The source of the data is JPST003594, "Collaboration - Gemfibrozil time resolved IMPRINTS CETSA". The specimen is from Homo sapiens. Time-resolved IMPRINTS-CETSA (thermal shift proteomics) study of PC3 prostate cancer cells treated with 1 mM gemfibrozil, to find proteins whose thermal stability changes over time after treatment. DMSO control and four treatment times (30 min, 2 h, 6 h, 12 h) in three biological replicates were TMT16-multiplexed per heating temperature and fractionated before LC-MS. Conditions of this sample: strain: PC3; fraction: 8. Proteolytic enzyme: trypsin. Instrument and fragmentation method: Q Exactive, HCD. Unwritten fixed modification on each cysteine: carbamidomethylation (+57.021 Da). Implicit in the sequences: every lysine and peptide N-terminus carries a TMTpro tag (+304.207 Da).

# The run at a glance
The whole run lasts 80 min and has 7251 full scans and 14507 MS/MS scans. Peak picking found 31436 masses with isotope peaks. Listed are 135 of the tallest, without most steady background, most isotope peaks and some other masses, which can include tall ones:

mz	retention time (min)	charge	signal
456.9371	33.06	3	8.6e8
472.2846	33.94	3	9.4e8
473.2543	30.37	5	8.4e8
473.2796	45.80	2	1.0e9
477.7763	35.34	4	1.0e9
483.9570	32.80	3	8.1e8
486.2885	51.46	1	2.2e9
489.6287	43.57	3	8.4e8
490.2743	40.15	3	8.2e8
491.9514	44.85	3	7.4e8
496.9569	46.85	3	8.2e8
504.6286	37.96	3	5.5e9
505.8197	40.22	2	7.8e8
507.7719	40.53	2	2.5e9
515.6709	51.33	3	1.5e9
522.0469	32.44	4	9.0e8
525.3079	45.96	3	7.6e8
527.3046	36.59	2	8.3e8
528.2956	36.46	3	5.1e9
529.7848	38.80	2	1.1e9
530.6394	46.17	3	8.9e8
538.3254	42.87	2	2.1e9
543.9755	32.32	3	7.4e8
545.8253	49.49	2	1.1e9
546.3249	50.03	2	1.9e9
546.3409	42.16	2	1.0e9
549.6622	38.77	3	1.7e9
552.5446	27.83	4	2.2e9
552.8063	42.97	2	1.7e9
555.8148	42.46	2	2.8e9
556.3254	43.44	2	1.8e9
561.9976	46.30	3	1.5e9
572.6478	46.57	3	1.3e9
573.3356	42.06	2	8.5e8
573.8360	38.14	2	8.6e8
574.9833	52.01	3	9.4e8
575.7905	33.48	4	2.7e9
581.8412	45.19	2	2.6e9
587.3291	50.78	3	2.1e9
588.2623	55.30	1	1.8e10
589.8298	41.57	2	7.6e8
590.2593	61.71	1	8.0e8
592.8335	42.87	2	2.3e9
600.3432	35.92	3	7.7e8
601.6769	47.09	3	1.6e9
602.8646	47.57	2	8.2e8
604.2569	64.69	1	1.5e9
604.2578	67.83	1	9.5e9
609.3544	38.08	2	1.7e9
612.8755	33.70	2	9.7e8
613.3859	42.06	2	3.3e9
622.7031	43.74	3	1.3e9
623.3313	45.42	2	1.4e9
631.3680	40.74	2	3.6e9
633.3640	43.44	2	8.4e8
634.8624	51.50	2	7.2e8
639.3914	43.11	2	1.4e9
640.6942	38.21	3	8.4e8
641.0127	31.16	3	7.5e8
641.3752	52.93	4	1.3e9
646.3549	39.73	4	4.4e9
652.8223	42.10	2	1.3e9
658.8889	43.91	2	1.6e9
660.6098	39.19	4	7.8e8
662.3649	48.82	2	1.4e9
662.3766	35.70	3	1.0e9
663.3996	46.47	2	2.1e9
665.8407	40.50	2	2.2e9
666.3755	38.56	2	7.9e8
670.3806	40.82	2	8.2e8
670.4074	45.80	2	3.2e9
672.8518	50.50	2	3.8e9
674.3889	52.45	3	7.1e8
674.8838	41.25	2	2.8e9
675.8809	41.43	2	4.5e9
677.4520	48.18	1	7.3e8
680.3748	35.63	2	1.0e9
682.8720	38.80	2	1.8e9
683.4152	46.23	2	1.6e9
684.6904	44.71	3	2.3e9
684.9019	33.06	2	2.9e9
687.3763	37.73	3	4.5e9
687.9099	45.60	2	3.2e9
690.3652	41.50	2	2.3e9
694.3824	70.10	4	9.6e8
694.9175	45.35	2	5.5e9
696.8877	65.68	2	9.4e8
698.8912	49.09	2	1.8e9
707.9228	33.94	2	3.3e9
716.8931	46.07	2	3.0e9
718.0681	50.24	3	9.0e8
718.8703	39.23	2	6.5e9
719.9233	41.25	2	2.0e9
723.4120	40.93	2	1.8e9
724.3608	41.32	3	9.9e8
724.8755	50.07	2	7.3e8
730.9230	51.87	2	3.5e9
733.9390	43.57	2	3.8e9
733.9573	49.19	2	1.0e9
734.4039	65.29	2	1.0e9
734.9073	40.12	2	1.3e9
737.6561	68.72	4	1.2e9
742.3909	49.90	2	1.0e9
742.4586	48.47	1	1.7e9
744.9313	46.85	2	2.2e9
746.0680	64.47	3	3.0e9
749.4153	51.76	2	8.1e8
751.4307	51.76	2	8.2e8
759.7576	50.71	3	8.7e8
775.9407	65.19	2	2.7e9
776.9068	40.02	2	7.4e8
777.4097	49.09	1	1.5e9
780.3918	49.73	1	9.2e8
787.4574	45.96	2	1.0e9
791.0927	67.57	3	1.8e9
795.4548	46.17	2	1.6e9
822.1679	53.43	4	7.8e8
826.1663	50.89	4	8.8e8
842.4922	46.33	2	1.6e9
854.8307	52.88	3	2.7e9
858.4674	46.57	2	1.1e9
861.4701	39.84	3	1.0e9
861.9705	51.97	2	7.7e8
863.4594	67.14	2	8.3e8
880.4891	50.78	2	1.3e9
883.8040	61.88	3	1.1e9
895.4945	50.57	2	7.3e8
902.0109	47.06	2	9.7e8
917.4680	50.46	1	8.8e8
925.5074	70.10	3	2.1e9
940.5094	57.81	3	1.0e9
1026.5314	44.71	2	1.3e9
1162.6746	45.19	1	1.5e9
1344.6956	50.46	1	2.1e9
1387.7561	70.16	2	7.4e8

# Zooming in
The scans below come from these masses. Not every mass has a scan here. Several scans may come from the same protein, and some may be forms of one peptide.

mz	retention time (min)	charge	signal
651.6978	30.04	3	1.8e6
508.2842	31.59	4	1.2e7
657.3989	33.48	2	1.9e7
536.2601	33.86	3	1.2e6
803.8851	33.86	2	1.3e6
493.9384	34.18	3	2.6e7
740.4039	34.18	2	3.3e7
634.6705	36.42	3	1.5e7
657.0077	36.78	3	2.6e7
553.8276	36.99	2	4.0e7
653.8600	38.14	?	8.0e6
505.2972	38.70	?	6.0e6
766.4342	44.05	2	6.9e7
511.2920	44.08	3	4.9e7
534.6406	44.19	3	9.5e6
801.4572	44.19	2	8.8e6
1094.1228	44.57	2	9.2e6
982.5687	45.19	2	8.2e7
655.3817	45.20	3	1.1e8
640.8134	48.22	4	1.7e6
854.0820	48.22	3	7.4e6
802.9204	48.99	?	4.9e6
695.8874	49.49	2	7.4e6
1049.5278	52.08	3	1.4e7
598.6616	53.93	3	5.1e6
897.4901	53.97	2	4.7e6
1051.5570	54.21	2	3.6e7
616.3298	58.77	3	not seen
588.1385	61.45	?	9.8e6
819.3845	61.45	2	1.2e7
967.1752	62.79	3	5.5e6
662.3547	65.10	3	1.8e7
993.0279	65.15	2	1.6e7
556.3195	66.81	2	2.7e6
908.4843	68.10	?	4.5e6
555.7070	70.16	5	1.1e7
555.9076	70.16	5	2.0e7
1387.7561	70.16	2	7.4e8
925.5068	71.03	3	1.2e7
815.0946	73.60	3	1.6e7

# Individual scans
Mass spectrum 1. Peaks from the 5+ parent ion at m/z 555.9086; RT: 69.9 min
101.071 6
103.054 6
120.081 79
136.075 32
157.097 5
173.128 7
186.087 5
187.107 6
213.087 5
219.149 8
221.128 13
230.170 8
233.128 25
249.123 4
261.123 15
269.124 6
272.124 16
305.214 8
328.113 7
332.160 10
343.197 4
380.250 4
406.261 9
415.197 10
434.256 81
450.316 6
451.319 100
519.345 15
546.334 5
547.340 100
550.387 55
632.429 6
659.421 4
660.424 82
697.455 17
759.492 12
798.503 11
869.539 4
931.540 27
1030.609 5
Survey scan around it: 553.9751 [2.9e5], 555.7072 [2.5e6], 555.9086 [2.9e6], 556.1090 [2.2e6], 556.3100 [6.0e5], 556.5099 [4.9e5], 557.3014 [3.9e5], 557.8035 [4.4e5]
Leading candidate: EILVGDVGQTVDDPYATFVK picked at isotope +1 (99%)
What each peak is:
ion	m/z
immonium Q	101.071
immonium F	120.081
immonium Y	136.075
internal VG	157.097
internal GQ	186.087
internal DP	213.087
internal TF-CO	221.128
internal PY-CO	233.128
internal TF	249.123
internal PY	261.123
internal VGD	272.124
tag ion	305.214
internal DDP	328.113
internal PYA	332.160
a1	406.261
b1	434.256
y1	451.319
a2	519.345
b2	547.340
y2	550.387
a3	632.429
b3	660.424
y3	697.455
b4	759.492
y4	798.503
y5	869.539
b6	931.540
b7	1030.609

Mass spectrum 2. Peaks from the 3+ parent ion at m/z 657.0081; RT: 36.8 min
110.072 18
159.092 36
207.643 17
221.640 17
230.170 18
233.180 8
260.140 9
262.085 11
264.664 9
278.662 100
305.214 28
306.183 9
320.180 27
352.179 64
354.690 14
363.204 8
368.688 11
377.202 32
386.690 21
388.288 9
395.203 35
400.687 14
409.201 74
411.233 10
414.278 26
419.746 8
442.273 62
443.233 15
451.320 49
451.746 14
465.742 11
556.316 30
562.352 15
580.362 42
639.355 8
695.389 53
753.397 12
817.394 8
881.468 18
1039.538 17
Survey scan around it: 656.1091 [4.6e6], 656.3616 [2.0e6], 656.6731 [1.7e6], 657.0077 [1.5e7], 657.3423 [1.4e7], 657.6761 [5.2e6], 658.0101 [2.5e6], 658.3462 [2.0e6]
Leading candidate: HNM[Oxidation]NIGTWDEK (99%)
What each peak is:
ion	m/z
immonium H	110.072
immonium W	159.092
b1 2+	221.640
internal NM[Oxidation]	262.085
b2 2+	278.662
tag ion	305.214
b3 2+	352.179
b4-NH3 2+	400.687
b4 2+	409.201
a1	414.278
b1	442.273
y1	451.320
b5 2+	465.742
b2	556.316
y2-H2O	562.352
y2	580.362
b3-CH4SO	639.355
y3	695.389
b4-CH4SO	753.397
b4	817.394
y4	881.468
y6	1039.538

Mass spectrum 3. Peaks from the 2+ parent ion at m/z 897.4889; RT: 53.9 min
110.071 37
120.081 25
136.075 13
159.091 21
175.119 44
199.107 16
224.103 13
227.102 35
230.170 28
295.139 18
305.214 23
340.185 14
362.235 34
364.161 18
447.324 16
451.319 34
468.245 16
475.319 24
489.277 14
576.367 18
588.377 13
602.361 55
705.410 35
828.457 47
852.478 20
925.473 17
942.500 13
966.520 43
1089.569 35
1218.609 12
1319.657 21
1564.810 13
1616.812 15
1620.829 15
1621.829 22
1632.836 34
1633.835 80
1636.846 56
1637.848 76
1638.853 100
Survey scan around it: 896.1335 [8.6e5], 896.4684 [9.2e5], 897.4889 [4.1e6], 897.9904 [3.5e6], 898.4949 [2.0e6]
Leading candidate: GLTEFNPEIQVSR (99%)
What each peak is:
ion	m/z
immonium F	120.081
y1	175.119
tag ion	305.214
internal PEI	340.185
b1	362.235
a2	447.324
internal PEIQ	468.245
b2	475.319
y4	489.277
b3	576.367
y5	602.361
b4	705.410
y7	828.457
b5	852.478
y8-NH3	925.473
y8	942.500
b6	966.520
y9	1089.569
y10	1218.609
y11	1319.657

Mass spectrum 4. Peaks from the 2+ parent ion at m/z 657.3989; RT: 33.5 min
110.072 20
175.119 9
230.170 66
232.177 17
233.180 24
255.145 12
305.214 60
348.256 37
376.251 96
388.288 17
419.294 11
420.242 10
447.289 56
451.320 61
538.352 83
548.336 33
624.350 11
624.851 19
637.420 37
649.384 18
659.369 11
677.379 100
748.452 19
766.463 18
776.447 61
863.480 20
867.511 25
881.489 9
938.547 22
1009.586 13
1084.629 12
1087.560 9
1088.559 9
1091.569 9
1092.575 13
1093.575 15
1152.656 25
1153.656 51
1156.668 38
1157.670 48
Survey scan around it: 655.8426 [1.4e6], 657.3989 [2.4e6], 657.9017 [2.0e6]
Leading candidate: AATEVSK (99%)
What each peak is:
ion	m/z
tag ion	305.214
a1	348.256
b1	376.251
a2	419.294
b2	447.289
y1	451.320
y2	538.352
b3	548.336
y3	637.420
a4	649.384
b4-H2O	659.369
b4	677.379
y4-H2O	748.452
y4	766.463
b5	776.447
b6	863.480
y5	867.511
y6	938.547

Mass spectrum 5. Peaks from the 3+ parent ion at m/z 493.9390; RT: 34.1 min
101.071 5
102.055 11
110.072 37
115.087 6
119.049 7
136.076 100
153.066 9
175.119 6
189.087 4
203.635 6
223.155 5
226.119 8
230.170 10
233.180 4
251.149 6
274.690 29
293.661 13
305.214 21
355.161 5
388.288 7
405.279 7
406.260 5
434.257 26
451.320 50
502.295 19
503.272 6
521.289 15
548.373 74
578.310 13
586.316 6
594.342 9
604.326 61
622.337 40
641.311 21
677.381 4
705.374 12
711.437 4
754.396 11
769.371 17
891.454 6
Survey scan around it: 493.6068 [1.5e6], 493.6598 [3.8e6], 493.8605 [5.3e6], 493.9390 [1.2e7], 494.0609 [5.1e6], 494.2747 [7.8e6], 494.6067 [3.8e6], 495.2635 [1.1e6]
Leading candidate: ESTM[Oxidation]YPK (99%)
What each peak is:
ion	m/z
immonium E	102.055
immonium Y	136.076
internal ST	189.087
y2 2+	274.690
tag ion	305.214
a1	406.260
b1	434.257
y1	451.320
b2	521.289
y2	548.373
a3	594.342
b3-H2O	604.326
b3	622.337
b4-CH4SO	705.374
y3	711.437
b4	769.371

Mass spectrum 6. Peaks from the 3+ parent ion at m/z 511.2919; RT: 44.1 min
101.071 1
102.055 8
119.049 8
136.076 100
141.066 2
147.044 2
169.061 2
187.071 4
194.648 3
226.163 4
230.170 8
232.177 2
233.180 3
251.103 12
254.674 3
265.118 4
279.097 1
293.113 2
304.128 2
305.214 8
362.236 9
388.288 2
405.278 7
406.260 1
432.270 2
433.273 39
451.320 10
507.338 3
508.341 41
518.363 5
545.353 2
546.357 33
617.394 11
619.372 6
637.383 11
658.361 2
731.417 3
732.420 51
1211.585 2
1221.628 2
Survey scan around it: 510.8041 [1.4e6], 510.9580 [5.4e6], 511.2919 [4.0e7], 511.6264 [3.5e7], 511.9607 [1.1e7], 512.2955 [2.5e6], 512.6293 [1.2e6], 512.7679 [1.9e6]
Leading candidate: GALADYEGK (99%)
What each peak is:
ion	m/z
immonium E	102.055
immonium Y	136.076
internal AD	187.071
y1 2+	226.163
internal DY-CO	251.103
y2 2+	254.674
internal YE-CO	265.118
internal DY	279.097
internal YE	293.113
tag ion	305.214
b1	362.236
a2	405.278
b2	433.273
y1	451.320
y2	508.341
a3	518.363
b3	546.357
b4	617.394
y3-H2O	619.372
y3	637.383
b5	732.420

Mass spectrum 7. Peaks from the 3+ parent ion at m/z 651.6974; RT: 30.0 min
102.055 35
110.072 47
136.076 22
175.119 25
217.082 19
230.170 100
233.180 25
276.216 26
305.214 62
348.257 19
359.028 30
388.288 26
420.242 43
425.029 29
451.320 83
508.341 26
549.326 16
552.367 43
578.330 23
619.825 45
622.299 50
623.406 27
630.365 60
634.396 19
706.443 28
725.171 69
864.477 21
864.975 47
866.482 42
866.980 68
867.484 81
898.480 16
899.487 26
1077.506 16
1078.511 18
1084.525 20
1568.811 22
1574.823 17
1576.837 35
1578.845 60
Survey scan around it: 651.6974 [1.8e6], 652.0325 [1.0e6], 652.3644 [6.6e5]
Leading candidate: DSDKEM[Oxidation]ATK (99%)
What each peak is:
ion	m/z
immonium E	102.055
tag ion	305.214
b1	420.242
y1	451.320
y2	552.367
b3	622.299
y3	623.406
precursor-CH4SO 3+	630.365
y4-CH4SO	706.443
y5	899.487

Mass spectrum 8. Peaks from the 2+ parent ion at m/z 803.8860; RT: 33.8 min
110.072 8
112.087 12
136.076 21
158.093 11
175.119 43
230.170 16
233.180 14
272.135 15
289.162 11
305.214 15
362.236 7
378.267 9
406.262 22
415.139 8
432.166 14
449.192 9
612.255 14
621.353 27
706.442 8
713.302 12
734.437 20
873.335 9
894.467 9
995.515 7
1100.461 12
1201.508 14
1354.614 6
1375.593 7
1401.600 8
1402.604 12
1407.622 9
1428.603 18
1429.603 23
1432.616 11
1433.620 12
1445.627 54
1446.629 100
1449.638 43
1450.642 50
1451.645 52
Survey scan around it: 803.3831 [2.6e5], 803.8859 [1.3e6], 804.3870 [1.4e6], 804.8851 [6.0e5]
Leading candidate: TTGGICTYCNR (99%)
What each peak is:
ion	m/z
immonium R-NH3	112.087
immonium Y	136.076
y1-NH3	158.093
y1	175.119
y2-NH3	272.135
y2	289.162
tag ion	305.214
a1	378.267
b1	406.262
y3-NH3	432.166
y3	449.192
y4	612.255
b4	621.353
a5	706.442
y5	713.302
b5	734.437
y6	873.335
b6	894.467
b7	995.515
y9	1100.461
y10	1201.508

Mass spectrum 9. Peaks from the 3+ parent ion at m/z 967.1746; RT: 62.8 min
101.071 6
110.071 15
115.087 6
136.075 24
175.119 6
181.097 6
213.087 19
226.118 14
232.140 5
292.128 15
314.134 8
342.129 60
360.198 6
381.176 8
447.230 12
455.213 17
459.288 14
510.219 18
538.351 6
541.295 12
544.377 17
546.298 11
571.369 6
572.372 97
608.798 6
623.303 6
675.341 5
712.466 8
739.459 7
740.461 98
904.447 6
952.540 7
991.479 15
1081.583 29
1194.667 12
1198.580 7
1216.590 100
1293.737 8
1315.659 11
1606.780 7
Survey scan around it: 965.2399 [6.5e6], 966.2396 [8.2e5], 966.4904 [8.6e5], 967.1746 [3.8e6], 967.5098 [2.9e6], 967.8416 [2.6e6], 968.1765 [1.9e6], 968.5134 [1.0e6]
Leading candidate: PGLPAPDELVYQVPQSTQEVSGAGR (99%)
What each peak is:
ion	m/z
immonium Q	101.071
immonium Y	136.075
y1	175.119
internal PD	213.087
internal PQ	226.118
y2	232.140
internal YQ	292.128
internal PDE	342.129
y4	360.198
internal PAPD	381.176
y5	447.230
internal PDEL	455.213
b2	459.288
internal PAPDE	510.219
a3	544.377
y6	546.298
b3	572.372
y12 2+	608.798
internal PAPDEL	623.303
y7	675.341
a5	712.466
b5	740.461
y9	904.447
b7	952.540
y10	991.479
b8	1081.583
b9	1194.667
y12-H2O	1198.580
y12	1216.590
b10	1293.737
y13	1315.659
y15	1606.780

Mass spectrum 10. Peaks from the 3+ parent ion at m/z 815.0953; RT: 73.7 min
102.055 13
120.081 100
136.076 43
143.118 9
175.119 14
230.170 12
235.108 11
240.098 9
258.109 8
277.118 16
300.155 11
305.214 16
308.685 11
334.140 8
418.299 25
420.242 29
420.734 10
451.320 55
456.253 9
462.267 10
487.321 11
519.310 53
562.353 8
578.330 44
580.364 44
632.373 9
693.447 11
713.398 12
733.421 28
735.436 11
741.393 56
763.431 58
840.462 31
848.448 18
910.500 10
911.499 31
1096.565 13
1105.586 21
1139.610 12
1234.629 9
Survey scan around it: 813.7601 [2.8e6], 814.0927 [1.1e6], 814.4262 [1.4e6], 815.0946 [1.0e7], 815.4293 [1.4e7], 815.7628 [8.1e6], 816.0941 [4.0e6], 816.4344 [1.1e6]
Leading candidate: DVPFFEGLEGSIDTGITVSR (99%)
What each peak is:
ion	m/z
immonium E	102.055
immonium F	120.081
y1	175.119
internal FE	277.118
internal EGL	300.155
tag ion	305.214
internal FEG	334.140
b1	420.242
y4	462.267
b2	519.310
y6	632.373
y7	733.421
a4	735.436
b4	763.431
y8	848.448
b5	910.500
b7	1096.565
y11	1105.586
y12	1234.629

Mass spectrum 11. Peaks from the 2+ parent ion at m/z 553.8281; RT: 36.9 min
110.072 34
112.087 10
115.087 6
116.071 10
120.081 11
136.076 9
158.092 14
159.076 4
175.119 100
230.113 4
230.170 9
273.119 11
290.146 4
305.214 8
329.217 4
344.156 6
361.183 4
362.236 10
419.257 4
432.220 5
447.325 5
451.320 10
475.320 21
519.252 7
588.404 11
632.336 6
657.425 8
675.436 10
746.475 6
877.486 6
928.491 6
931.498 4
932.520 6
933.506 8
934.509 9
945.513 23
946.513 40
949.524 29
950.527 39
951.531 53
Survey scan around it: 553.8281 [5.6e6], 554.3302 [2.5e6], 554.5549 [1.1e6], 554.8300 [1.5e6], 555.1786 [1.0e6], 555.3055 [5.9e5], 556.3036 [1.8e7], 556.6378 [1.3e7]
Leading candidate: GIISAADR (99%)
What each peak is:
ion	m/z
immonium R-NH3	112.087
y1-NH3	158.092
internal SA	159.076
y1	175.119
internal SAA	230.113
y2-NH3	273.119
y2	290.146
tag ion	305.214
y3-NH3	344.156
y3	361.183
b1	362.236
y4	432.220
a2	447.325
b2	475.320
y5	519.252
b3	588.404
y6	632.336
b4-H2O	657.425
b4	675.436
b5	746.475

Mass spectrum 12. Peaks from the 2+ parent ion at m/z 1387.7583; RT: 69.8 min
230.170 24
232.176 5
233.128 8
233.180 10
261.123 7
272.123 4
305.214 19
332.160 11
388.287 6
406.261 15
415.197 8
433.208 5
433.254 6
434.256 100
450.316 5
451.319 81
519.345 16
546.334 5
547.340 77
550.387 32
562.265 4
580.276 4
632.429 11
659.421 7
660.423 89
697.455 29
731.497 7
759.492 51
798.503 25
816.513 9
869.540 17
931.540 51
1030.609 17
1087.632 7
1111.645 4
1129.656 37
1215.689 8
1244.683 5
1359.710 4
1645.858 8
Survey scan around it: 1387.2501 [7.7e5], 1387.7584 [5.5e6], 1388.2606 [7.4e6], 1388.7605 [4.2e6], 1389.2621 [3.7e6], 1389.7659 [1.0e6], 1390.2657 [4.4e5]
Leading candidate: EILVGDVGQTVDDPYATFVK (99%)
What each peak is:
ion	m/z
internal PY-CO	233.128
internal PY	261.123
internal VGD	272.123
tag ion	305.214
internal PYA	332.160
a1	406.261
internal PYAT	433.208
b1	434.256
y1	451.319
a2	519.345
b2	547.340
y2	550.387
internal PYATF	580.276
a3	632.429
b3	660.423
y3	697.455
a4	731.497
b4	759.492
y4	798.503
b5	816.513
y5	869.540
b6	931.540
b7	1030.609
b8	1087.632
y7-H2O	1111.645
y7	1129.656
b9	1215.689
y8	1244.683
y9	1359.710
b13	1645.858

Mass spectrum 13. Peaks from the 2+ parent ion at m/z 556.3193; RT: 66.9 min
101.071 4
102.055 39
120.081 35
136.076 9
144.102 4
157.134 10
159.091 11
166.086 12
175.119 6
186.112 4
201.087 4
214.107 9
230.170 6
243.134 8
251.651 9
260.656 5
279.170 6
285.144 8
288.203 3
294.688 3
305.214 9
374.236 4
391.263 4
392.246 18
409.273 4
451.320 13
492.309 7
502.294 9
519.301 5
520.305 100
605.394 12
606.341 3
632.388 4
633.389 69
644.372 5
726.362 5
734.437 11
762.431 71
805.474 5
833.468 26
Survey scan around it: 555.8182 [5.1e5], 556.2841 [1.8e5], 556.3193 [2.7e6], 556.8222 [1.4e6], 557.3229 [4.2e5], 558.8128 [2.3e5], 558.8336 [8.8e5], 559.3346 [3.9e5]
Leading candidate: SQLEAIF (99%)
What each peak is:
ion	m/z
immonium Q	101.071
immonium E	102.055
immonium F	120.081
y1	166.086
internal EA	201.087
internal LE	243.134
y2	279.170
tag ion	305.214
b1	392.246
a2	492.309
b2-H2O	502.294
b2	520.305
a3	605.394
b3	633.389
a4	734.437
b4	762.431
a5	805.474
b5	833.468

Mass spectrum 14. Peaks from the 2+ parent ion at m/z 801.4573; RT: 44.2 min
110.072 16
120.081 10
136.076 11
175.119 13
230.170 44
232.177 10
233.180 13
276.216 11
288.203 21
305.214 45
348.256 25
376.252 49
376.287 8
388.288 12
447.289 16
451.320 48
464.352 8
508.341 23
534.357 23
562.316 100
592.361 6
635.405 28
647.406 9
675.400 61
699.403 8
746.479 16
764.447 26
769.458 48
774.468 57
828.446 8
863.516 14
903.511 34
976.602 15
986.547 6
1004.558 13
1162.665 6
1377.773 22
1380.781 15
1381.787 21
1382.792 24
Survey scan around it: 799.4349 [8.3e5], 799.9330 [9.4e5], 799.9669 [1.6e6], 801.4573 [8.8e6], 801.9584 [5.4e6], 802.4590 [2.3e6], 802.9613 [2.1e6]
Leading candidate: QELESLM[Oxidation]K (95%)
What each peak is:
ion	m/z
tag ion	305.214
y1	451.320
y2-CH4SO	534.357
b2	562.316
a3	647.406
b3	675.400
precursor-CH4SO 2+	769.458
y5-CH4SO	863.516
y6-CH4SO	976.602
b6-H2O	986.547
b6	1004.558

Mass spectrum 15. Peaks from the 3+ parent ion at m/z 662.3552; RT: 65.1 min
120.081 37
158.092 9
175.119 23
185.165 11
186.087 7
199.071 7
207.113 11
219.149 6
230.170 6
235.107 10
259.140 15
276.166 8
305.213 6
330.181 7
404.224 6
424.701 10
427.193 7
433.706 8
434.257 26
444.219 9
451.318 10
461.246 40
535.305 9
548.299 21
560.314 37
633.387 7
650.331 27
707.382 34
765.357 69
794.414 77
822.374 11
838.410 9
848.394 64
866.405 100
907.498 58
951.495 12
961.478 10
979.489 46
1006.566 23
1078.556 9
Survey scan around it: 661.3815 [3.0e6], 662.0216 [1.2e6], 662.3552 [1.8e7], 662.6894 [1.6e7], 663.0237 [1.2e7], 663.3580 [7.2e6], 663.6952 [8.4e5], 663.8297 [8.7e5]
Leading candidate: ETDDTLVLSFVGQTR (99%)
What each peak is:
ion	m/z
immonium F	120.081
y1-NH3	158.092
y1	175.119
internal GQ	186.087
internal SF-CO	207.113
internal SF	235.107
y2-NH3	259.140
y2	276.166
tag ion	305.213
y3	404.224
b1	434.257
y4-NH3	444.219
y4	461.246
b2	535.305
y5	560.314
b3	650.331
y6	707.382
b4	765.357
y7	794.414
a5	838.410
b5-H2O	848.394
b5	866.405
y8	907.498
a6	951.495
b6-H2O	961.478
b6	979.489
y9	1006.566
b7	1078.556

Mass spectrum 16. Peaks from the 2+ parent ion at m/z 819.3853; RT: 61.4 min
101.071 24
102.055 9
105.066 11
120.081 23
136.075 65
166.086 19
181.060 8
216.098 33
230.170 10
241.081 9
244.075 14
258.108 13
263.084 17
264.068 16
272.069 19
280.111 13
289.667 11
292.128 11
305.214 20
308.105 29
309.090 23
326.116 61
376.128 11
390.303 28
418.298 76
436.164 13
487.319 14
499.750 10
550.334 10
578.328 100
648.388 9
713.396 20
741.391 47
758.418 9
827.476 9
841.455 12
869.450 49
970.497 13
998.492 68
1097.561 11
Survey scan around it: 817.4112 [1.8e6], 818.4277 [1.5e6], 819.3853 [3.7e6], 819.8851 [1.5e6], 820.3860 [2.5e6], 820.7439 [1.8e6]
Leading candidate: ICYQEVSQCF (99%)
What each peak is:
ion	m/z
immonium Q	101.071
immonium E	102.055
immonium F	120.081
immonium Y	136.075
y1	166.086
internal SQ	216.098
internal QE	258.108
internal YQ	292.128
tag ion	305.214
y2-H2O	308.105
y2	326.116
internal SQC	376.128
a1	390.303
b1	418.298
y3-H2O	436.164
a2	550.334
b2	578.328
a3	713.396
b3	741.391
a4	841.455
b4	869.450
a5	970.497
b5	998.492
b6	1097.561

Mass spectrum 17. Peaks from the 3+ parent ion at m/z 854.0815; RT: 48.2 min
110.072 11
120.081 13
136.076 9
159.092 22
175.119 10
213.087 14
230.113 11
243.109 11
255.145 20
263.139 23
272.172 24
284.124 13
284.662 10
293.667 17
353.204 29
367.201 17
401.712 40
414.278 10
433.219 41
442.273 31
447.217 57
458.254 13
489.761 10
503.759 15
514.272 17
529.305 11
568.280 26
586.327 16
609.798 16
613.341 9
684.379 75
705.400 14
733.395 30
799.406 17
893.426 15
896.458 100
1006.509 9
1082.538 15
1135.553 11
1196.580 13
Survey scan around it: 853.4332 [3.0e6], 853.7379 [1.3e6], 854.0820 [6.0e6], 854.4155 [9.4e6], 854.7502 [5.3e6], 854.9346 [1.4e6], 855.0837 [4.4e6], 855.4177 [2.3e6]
Leading candidate: HSGFCLETQNWPDAVNQPR (99%)
What each peak is:
ion	m/z
immonium H	110.072
immonium F	120.081
immonium W	159.092
y1	175.119
internal PD	213.087
internal TQ	230.113
internal QN	243.109
y2-NH3	255.145
y2	272.172
internal PDA	284.124
b3-H2O 2+	284.662
b3 2+	293.667
b4 2+	367.201
a1	414.278
b1	442.273
b5 2+	447.217
b6 2+	503.759
y4	514.272
b2	529.305
b7 2+	568.280
b3	586.327
b8-H2O 2+	609.798
y5	613.341
y6	684.379
a4	705.400
b4	733.395
y7	799.406
b5	893.426
y8	896.458
b6	1006.509
y9	1082.538
b7	1135.553
y10	1196.580

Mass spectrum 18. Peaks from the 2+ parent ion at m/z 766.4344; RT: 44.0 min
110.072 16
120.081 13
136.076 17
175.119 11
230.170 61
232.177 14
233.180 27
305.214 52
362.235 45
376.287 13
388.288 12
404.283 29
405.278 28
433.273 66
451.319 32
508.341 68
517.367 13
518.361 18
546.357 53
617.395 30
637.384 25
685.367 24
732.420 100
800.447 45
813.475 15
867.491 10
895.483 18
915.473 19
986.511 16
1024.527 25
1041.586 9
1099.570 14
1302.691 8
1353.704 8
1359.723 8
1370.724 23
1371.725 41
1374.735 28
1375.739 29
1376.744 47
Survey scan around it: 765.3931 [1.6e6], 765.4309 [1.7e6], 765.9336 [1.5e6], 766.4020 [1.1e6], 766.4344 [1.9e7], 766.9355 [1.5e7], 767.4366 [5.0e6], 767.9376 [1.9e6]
Same neutral mass as scan 6, in a different charge state and at about the same time. The peaks in common include that scan's b1, b2, b3, b4, b5, y1, y2 and y3.
Leading candidate: GALADYEGK (99%)
What each peak is:
ion	m/z
immonium Y	136.076
tag ion	305.214
b1	362.235
a2	405.278
b2	433.273
y1	451.319
y2	508.341
a3	518.361
b3	546.357
b4	617.395
y3	637.384
b5	732.420
y4	800.447
a6	867.491
b6	895.483
y5	915.473
y6	986.511
b7	1024.527

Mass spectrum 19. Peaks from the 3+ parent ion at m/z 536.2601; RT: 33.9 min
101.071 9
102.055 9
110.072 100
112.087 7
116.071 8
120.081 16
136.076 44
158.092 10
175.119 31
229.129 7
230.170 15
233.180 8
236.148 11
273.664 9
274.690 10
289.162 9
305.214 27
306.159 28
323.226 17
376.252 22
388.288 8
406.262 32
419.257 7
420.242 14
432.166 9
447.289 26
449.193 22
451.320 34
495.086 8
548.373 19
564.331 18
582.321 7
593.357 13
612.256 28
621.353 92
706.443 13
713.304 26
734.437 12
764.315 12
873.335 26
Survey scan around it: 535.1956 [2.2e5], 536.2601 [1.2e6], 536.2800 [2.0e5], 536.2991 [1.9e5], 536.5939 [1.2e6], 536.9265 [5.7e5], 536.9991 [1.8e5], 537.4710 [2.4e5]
The same neutral mass as scan 8, in a different charge state and at about the same time. Shared peaks include that scan's b4, b5, y1, y2, y3, y4, y5 and y6.
Leading candidate: TTGGICTYCNR (99%)
What each peak is:
ion	m/z
immonium R-NH3	112.087
immonium Y	136.076
y1-NH3	158.092
y1	175.119
y2	289.162
tag ion	305.214
b1	406.262
y3-NH3	432.166
y3	449.193
b3	564.331
a4	593.357
y4	612.256
b4	621.353
a5	706.443
y5	713.304
b5	734.437
y6	873.335

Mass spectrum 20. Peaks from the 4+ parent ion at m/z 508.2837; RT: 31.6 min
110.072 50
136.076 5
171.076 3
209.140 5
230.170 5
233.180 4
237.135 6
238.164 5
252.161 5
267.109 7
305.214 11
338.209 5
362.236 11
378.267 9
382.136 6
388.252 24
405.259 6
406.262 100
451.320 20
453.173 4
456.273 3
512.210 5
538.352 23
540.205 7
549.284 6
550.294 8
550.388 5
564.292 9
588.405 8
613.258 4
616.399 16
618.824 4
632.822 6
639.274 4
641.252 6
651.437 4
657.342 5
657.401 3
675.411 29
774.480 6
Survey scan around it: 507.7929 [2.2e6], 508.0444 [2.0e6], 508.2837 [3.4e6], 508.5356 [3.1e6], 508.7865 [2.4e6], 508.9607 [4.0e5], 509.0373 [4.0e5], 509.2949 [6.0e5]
Leading candidate: TPLTSADEHVHSK (99%)
What each peak is:
ion	m/z
immonium H	110.072
internal HV-CO	209.140
internal HV	237.135
internal EH	267.109
tag ion	305.214
y3 2+	338.209
a1	378.267
internal DEH	382.136
b1	406.262
y1	451.320
internal ADEH	453.173
y5 2+	456.273
y2	538.352
a3	588.405
b3	616.399
y9 2+	657.342
y3-H2O	657.401
y3	675.411
y4	774.480

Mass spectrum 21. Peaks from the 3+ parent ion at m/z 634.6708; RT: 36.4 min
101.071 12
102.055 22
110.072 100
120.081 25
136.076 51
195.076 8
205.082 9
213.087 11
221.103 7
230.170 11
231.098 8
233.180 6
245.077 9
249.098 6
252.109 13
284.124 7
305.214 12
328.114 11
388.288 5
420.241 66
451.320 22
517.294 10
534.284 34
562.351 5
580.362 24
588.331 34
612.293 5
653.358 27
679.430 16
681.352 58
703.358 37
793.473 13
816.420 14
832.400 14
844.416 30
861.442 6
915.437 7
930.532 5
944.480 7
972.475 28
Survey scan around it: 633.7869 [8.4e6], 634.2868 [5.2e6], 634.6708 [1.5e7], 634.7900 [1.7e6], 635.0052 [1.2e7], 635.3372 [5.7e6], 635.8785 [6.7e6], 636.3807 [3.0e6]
Leading candidate: DNFYQHNVEK (99%)
What each peak is:
ion	m/z
immonium Q	101.071
immonium E	102.055
immonium H	110.072
immonium F	120.081
immonium Y	136.076
internal HN	252.109
tag ion	305.214
b1	420.241
y1	451.320
b2	534.284
y2-H2O	562.351
y2	580.362
b7 2+	612.293
a3	653.358
y3	679.430
b3	681.352
y4	793.473
a4	816.420
b4	844.416
y5	930.532
a5	944.480
b5	972.475

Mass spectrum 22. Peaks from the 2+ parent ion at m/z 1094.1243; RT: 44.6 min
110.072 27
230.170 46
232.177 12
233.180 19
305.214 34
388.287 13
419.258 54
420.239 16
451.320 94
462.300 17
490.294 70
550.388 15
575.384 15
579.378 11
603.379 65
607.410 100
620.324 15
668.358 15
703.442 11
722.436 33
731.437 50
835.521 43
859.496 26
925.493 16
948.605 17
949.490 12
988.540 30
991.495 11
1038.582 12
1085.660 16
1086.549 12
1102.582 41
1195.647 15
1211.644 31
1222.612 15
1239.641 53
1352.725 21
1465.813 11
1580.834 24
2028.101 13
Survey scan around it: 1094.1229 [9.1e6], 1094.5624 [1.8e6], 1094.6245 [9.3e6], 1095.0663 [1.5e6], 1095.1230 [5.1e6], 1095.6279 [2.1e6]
Leading candidate: NALQQENHIIDGVK (99%)
What each peak is:
ion	m/z
immonium H	110.072
tag ion	305.214
b1	419.258
y1	451.320
a2	462.300
b2	490.294
y2	550.388
a3	575.384
b3	603.379
y3	607.410
b8 2+	620.324
b9-NH3 2+	668.358
a4	703.442
y4	722.436
b4	731.437
y5	835.521
b5	859.496
y6	948.605
b6	988.540
y7	1085.660
b7	1102.582
a8	1211.644
b8-NH3	1222.612
b8	1239.641
b9	1352.725
b10	1465.813
b11	1580.834

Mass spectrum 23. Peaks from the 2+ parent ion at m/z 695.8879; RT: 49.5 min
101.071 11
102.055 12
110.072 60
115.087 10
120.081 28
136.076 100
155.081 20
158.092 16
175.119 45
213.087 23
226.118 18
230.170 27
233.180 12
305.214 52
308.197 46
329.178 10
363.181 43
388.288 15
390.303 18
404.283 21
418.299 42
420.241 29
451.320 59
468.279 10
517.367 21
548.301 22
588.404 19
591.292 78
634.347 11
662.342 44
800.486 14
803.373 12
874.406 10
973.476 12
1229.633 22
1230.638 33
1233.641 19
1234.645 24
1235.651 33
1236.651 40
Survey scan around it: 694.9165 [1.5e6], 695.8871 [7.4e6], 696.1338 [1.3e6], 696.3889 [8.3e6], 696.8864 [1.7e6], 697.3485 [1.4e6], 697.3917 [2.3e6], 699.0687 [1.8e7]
Leading candidate: LVAPDVEGMR (99%)
What each peak is:
ion	m/z
immonium E	102.055
y1-NH3	158.092
y1	175.119
tag ion	305.214
y3	363.181
a1	390.303
b1	418.299
b2	517.367
b3	588.404
y5	591.292
b5	800.486
y7	803.373
y8	874.406
y9	973.476

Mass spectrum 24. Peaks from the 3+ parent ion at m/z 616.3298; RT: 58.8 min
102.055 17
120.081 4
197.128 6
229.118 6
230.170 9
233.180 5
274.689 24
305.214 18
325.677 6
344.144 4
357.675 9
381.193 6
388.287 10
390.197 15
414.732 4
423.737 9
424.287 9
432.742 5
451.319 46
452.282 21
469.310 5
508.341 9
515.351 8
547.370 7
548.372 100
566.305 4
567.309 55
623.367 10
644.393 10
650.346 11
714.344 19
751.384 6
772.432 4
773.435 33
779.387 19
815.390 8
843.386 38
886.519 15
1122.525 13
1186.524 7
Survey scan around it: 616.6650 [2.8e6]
Leading candidate: FDM[Oxidation]ELDDLPK (99%)
What each peak is:
ion	m/z
immonium E	102.055
immonium F	120.081
internal LD	229.118
y2 2+	274.689
tag ion	305.214
internal LDD	344.144
a1	424.287
y1	451.319
b1	452.282
y2	548.372
b2	567.309
b3-CH4SO	650.346
b3	714.344
b4-CH4SO	779.387
a4	815.390
b4	843.386
b7-CH4SO	1122.525
b7	1186.524

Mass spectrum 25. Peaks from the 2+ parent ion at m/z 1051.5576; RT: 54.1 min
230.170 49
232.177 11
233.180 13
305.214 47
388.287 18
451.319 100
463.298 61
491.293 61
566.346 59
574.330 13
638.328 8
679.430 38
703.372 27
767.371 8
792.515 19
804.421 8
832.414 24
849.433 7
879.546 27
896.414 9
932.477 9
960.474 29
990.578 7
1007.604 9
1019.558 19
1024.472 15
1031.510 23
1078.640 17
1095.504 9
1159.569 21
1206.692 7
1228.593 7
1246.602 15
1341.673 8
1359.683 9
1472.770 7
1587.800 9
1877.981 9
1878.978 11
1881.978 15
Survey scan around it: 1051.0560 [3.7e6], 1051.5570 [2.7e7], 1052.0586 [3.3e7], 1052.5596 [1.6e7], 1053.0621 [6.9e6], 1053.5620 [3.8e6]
Leading candidate: WM[Oxidation]EEQAQSLIDK (99%)
What each peak is:
ion	m/z
tag ion	305.214
y1	451.319
a1	463.298
b1	491.293
y2	566.346
b2-CH4SO	574.330
b2	638.328
y3	679.430
b3-CH4SO	703.372
b3	767.371
y4	792.515
b4-CH4SO	832.414
y5	879.546
b4	896.414
b5-CH4SO	960.474
y6-NH3	990.578
y6	1007.604
precursor-CH4SO 2+	1019.558
b5	1024.472
b6-CH4SO	1031.510
y7	1078.640
b6	1095.504
b7-CH4SO	1159.569
y8	1206.692
b8-CH4SO	1246.602
b9-CH4SO	1359.683
b10-CH4SO	1472.770
b11-CH4SO	1587.800

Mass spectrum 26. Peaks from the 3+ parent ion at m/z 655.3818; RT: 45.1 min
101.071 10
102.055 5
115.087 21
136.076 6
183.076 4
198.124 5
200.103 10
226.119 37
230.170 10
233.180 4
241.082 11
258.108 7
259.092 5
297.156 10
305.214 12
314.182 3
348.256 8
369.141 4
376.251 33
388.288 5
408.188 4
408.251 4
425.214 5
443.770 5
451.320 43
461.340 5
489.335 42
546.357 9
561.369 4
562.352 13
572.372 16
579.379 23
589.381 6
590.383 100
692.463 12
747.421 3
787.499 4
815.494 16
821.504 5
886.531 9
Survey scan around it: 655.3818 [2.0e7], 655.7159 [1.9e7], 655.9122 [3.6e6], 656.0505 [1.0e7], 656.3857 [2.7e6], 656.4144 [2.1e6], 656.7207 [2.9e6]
Leading candidate: AITPQAQEELQK (99%)
What each peak is:
ion	m/z
immonium Q	101.071
immonium E	102.055
internal PQ-CO	198.124
internal QA	200.103
internal PQ	226.119
internal EE-H2O	241.082
internal QE	258.108
internal EE	259.092
internal PQA	297.156
tag ion	305.214
a1	348.256
b1	376.251
internal PQAQ	425.214
y1	451.320
a2	461.340
b2	489.335
y2-H2O	561.369
y2-NH3	562.352
b3-H2O	572.372
y2	579.379
b3	590.383
y3	692.463
a5	787.499
b5	815.494
y4	821.504
b6	886.531

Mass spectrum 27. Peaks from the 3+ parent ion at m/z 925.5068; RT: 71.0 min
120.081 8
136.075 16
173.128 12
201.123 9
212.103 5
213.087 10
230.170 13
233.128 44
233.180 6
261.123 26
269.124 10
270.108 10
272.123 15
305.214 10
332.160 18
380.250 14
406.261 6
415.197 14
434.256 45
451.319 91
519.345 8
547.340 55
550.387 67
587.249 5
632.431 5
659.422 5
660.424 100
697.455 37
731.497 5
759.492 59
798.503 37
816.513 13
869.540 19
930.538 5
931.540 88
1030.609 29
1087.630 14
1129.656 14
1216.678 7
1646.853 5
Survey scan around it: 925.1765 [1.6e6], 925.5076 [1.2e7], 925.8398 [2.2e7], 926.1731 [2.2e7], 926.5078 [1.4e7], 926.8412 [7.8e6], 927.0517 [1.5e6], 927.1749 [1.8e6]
Same neutral mass as scan 12, at another charge. Shared peaks include that scan's b7, b8, y1, y2, y3, y4, y5 and y7.
Leading candidate: EILVGDVGQTVDDPYATFVK (99%)
What each peak is:
ion	m/z
immonium F	120.081
immonium Y	136.075
internal TV-CO	173.128
internal TV	201.123
internal DP	213.087
internal PY-CO	233.128
internal PY	261.123
internal VGD	272.123
tag ion	305.214
internal PYA	332.160
a1	406.261
b1	434.256
y1	451.319
a2	519.345
b2	547.340
y2	550.387
a3	632.431
b3	660.424
y3	697.455
a4	731.497
b4	759.492
y4	798.503
b5	816.513
y5	869.540
b6	931.540
b7	1030.609
b8	1087.630
y7	1129.656

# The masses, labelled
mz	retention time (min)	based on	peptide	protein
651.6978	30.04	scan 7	DSDKEM[Oxidation]ATK	AKAP12
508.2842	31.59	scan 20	TPLTSADEHVHSK	CEP170
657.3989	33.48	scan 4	AATEVSK	AKAP12
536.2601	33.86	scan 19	TTGGICTYCNR	ZNF185
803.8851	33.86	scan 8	TTGGICTYCNR	ZNF185
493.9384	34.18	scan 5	ESTM[Oxidation]YPK	RCC2
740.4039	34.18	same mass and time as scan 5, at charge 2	ESTM[Oxidation]YPK	RCC2
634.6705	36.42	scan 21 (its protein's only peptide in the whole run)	DNFYQHNVEK	PARG (rests on one peptide)
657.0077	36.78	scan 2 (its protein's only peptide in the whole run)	HNM[Oxidation]NIGTWDEK	YTHDF3 (rests on one peptide)
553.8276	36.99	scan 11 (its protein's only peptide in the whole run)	GIISAADR	UMPS (rests on one peptide)
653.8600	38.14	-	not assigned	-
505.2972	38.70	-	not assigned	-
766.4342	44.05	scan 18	GALADYEGK	ZNF185
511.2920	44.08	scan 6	GALADYEGK	ZNF185
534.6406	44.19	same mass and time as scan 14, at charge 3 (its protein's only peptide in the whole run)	QELESLM[Oxidation]K	LZTS1 (rests on one peptide)
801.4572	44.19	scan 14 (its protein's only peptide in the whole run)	QELESLM[Oxidation]K	LZTS1 (rests on one peptide)
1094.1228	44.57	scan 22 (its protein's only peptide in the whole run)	NALQQENHIIDGVK	SLIRP (rests on one peptide)
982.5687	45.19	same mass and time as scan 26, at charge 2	AITPQAQEELQK	AKAP12
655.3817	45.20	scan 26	AITPQAQEELQK	AKAP12
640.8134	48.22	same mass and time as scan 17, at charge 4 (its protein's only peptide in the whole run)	HSGFCLETQNWPDAVNQPR	GALM (rests on one peptide)
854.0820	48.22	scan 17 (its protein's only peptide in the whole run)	HSGFCLETQNWPDAVNQPR	GALM (rests on one peptide)
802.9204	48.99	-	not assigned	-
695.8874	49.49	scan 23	LVAPDVEGMR	ZNF185
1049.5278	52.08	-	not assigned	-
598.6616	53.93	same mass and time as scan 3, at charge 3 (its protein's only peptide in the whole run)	GLTEFNPEIQVSR	RCC1L (rests on one peptide)
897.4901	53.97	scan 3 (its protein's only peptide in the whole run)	GLTEFNPEIQVSR	RCC1L (rests on one peptide)
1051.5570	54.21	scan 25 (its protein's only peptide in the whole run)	WM[Oxidation]EEQAQSLIDK	SNRPC (rests on one peptide)
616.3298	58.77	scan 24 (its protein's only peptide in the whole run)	FDM[Oxidation]ELDDLPK	MAPK1 (rests on one peptide)
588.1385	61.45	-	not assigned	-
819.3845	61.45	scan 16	ICYQEVSQCF	DDB1
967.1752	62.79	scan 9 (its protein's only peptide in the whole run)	PGLPAPDELVYQVPQSTQEVSGAGR	DCBLD2 (rests on one peptide)
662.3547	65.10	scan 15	ETDDTLVLSFVGQTR	DDB1
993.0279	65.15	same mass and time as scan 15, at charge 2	ETDDTLVLSFVGQTR	DDB1
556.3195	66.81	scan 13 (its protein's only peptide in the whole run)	SQLEAIF	PLD3 (rests on one peptide)
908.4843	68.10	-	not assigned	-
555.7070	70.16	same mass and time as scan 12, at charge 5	EILVGDVGQTVDDPYATFVK	CFL1
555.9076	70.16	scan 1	EILVGDVGQTVDDPYATFVK picked at isotope +1	CFL1
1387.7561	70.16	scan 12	EILVGDVGQTVDDPYATFVK	CFL1
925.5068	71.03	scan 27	EILVGDVGQTVDDPYATFVK	CFL1
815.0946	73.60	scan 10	DVPFFEGLEGSIDTGITVSR	AKAP12

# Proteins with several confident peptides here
- Scans 4, 7, 10 and 26: 4 peptides of A-kinase anchor protein 12 (AKAP12, Q02952). These scans cover residues 119-127, 876-882, 1277-1296 and 1758-1769 of its 1782 residues.
- Scans 6, 8, 18, 19 and 23: 3 peptides of Zinc finger protein 185 (ZNF185, O15231). These scans cover residues 296-305, 403-411 and 624-634 of its 689 residues.
- Scans 15 and 16: 2 peptides of DNA damage-binding protein 1 (DDB1, Q16531). These scans cover residues 420-434 and 724-733 of its 1140 residues.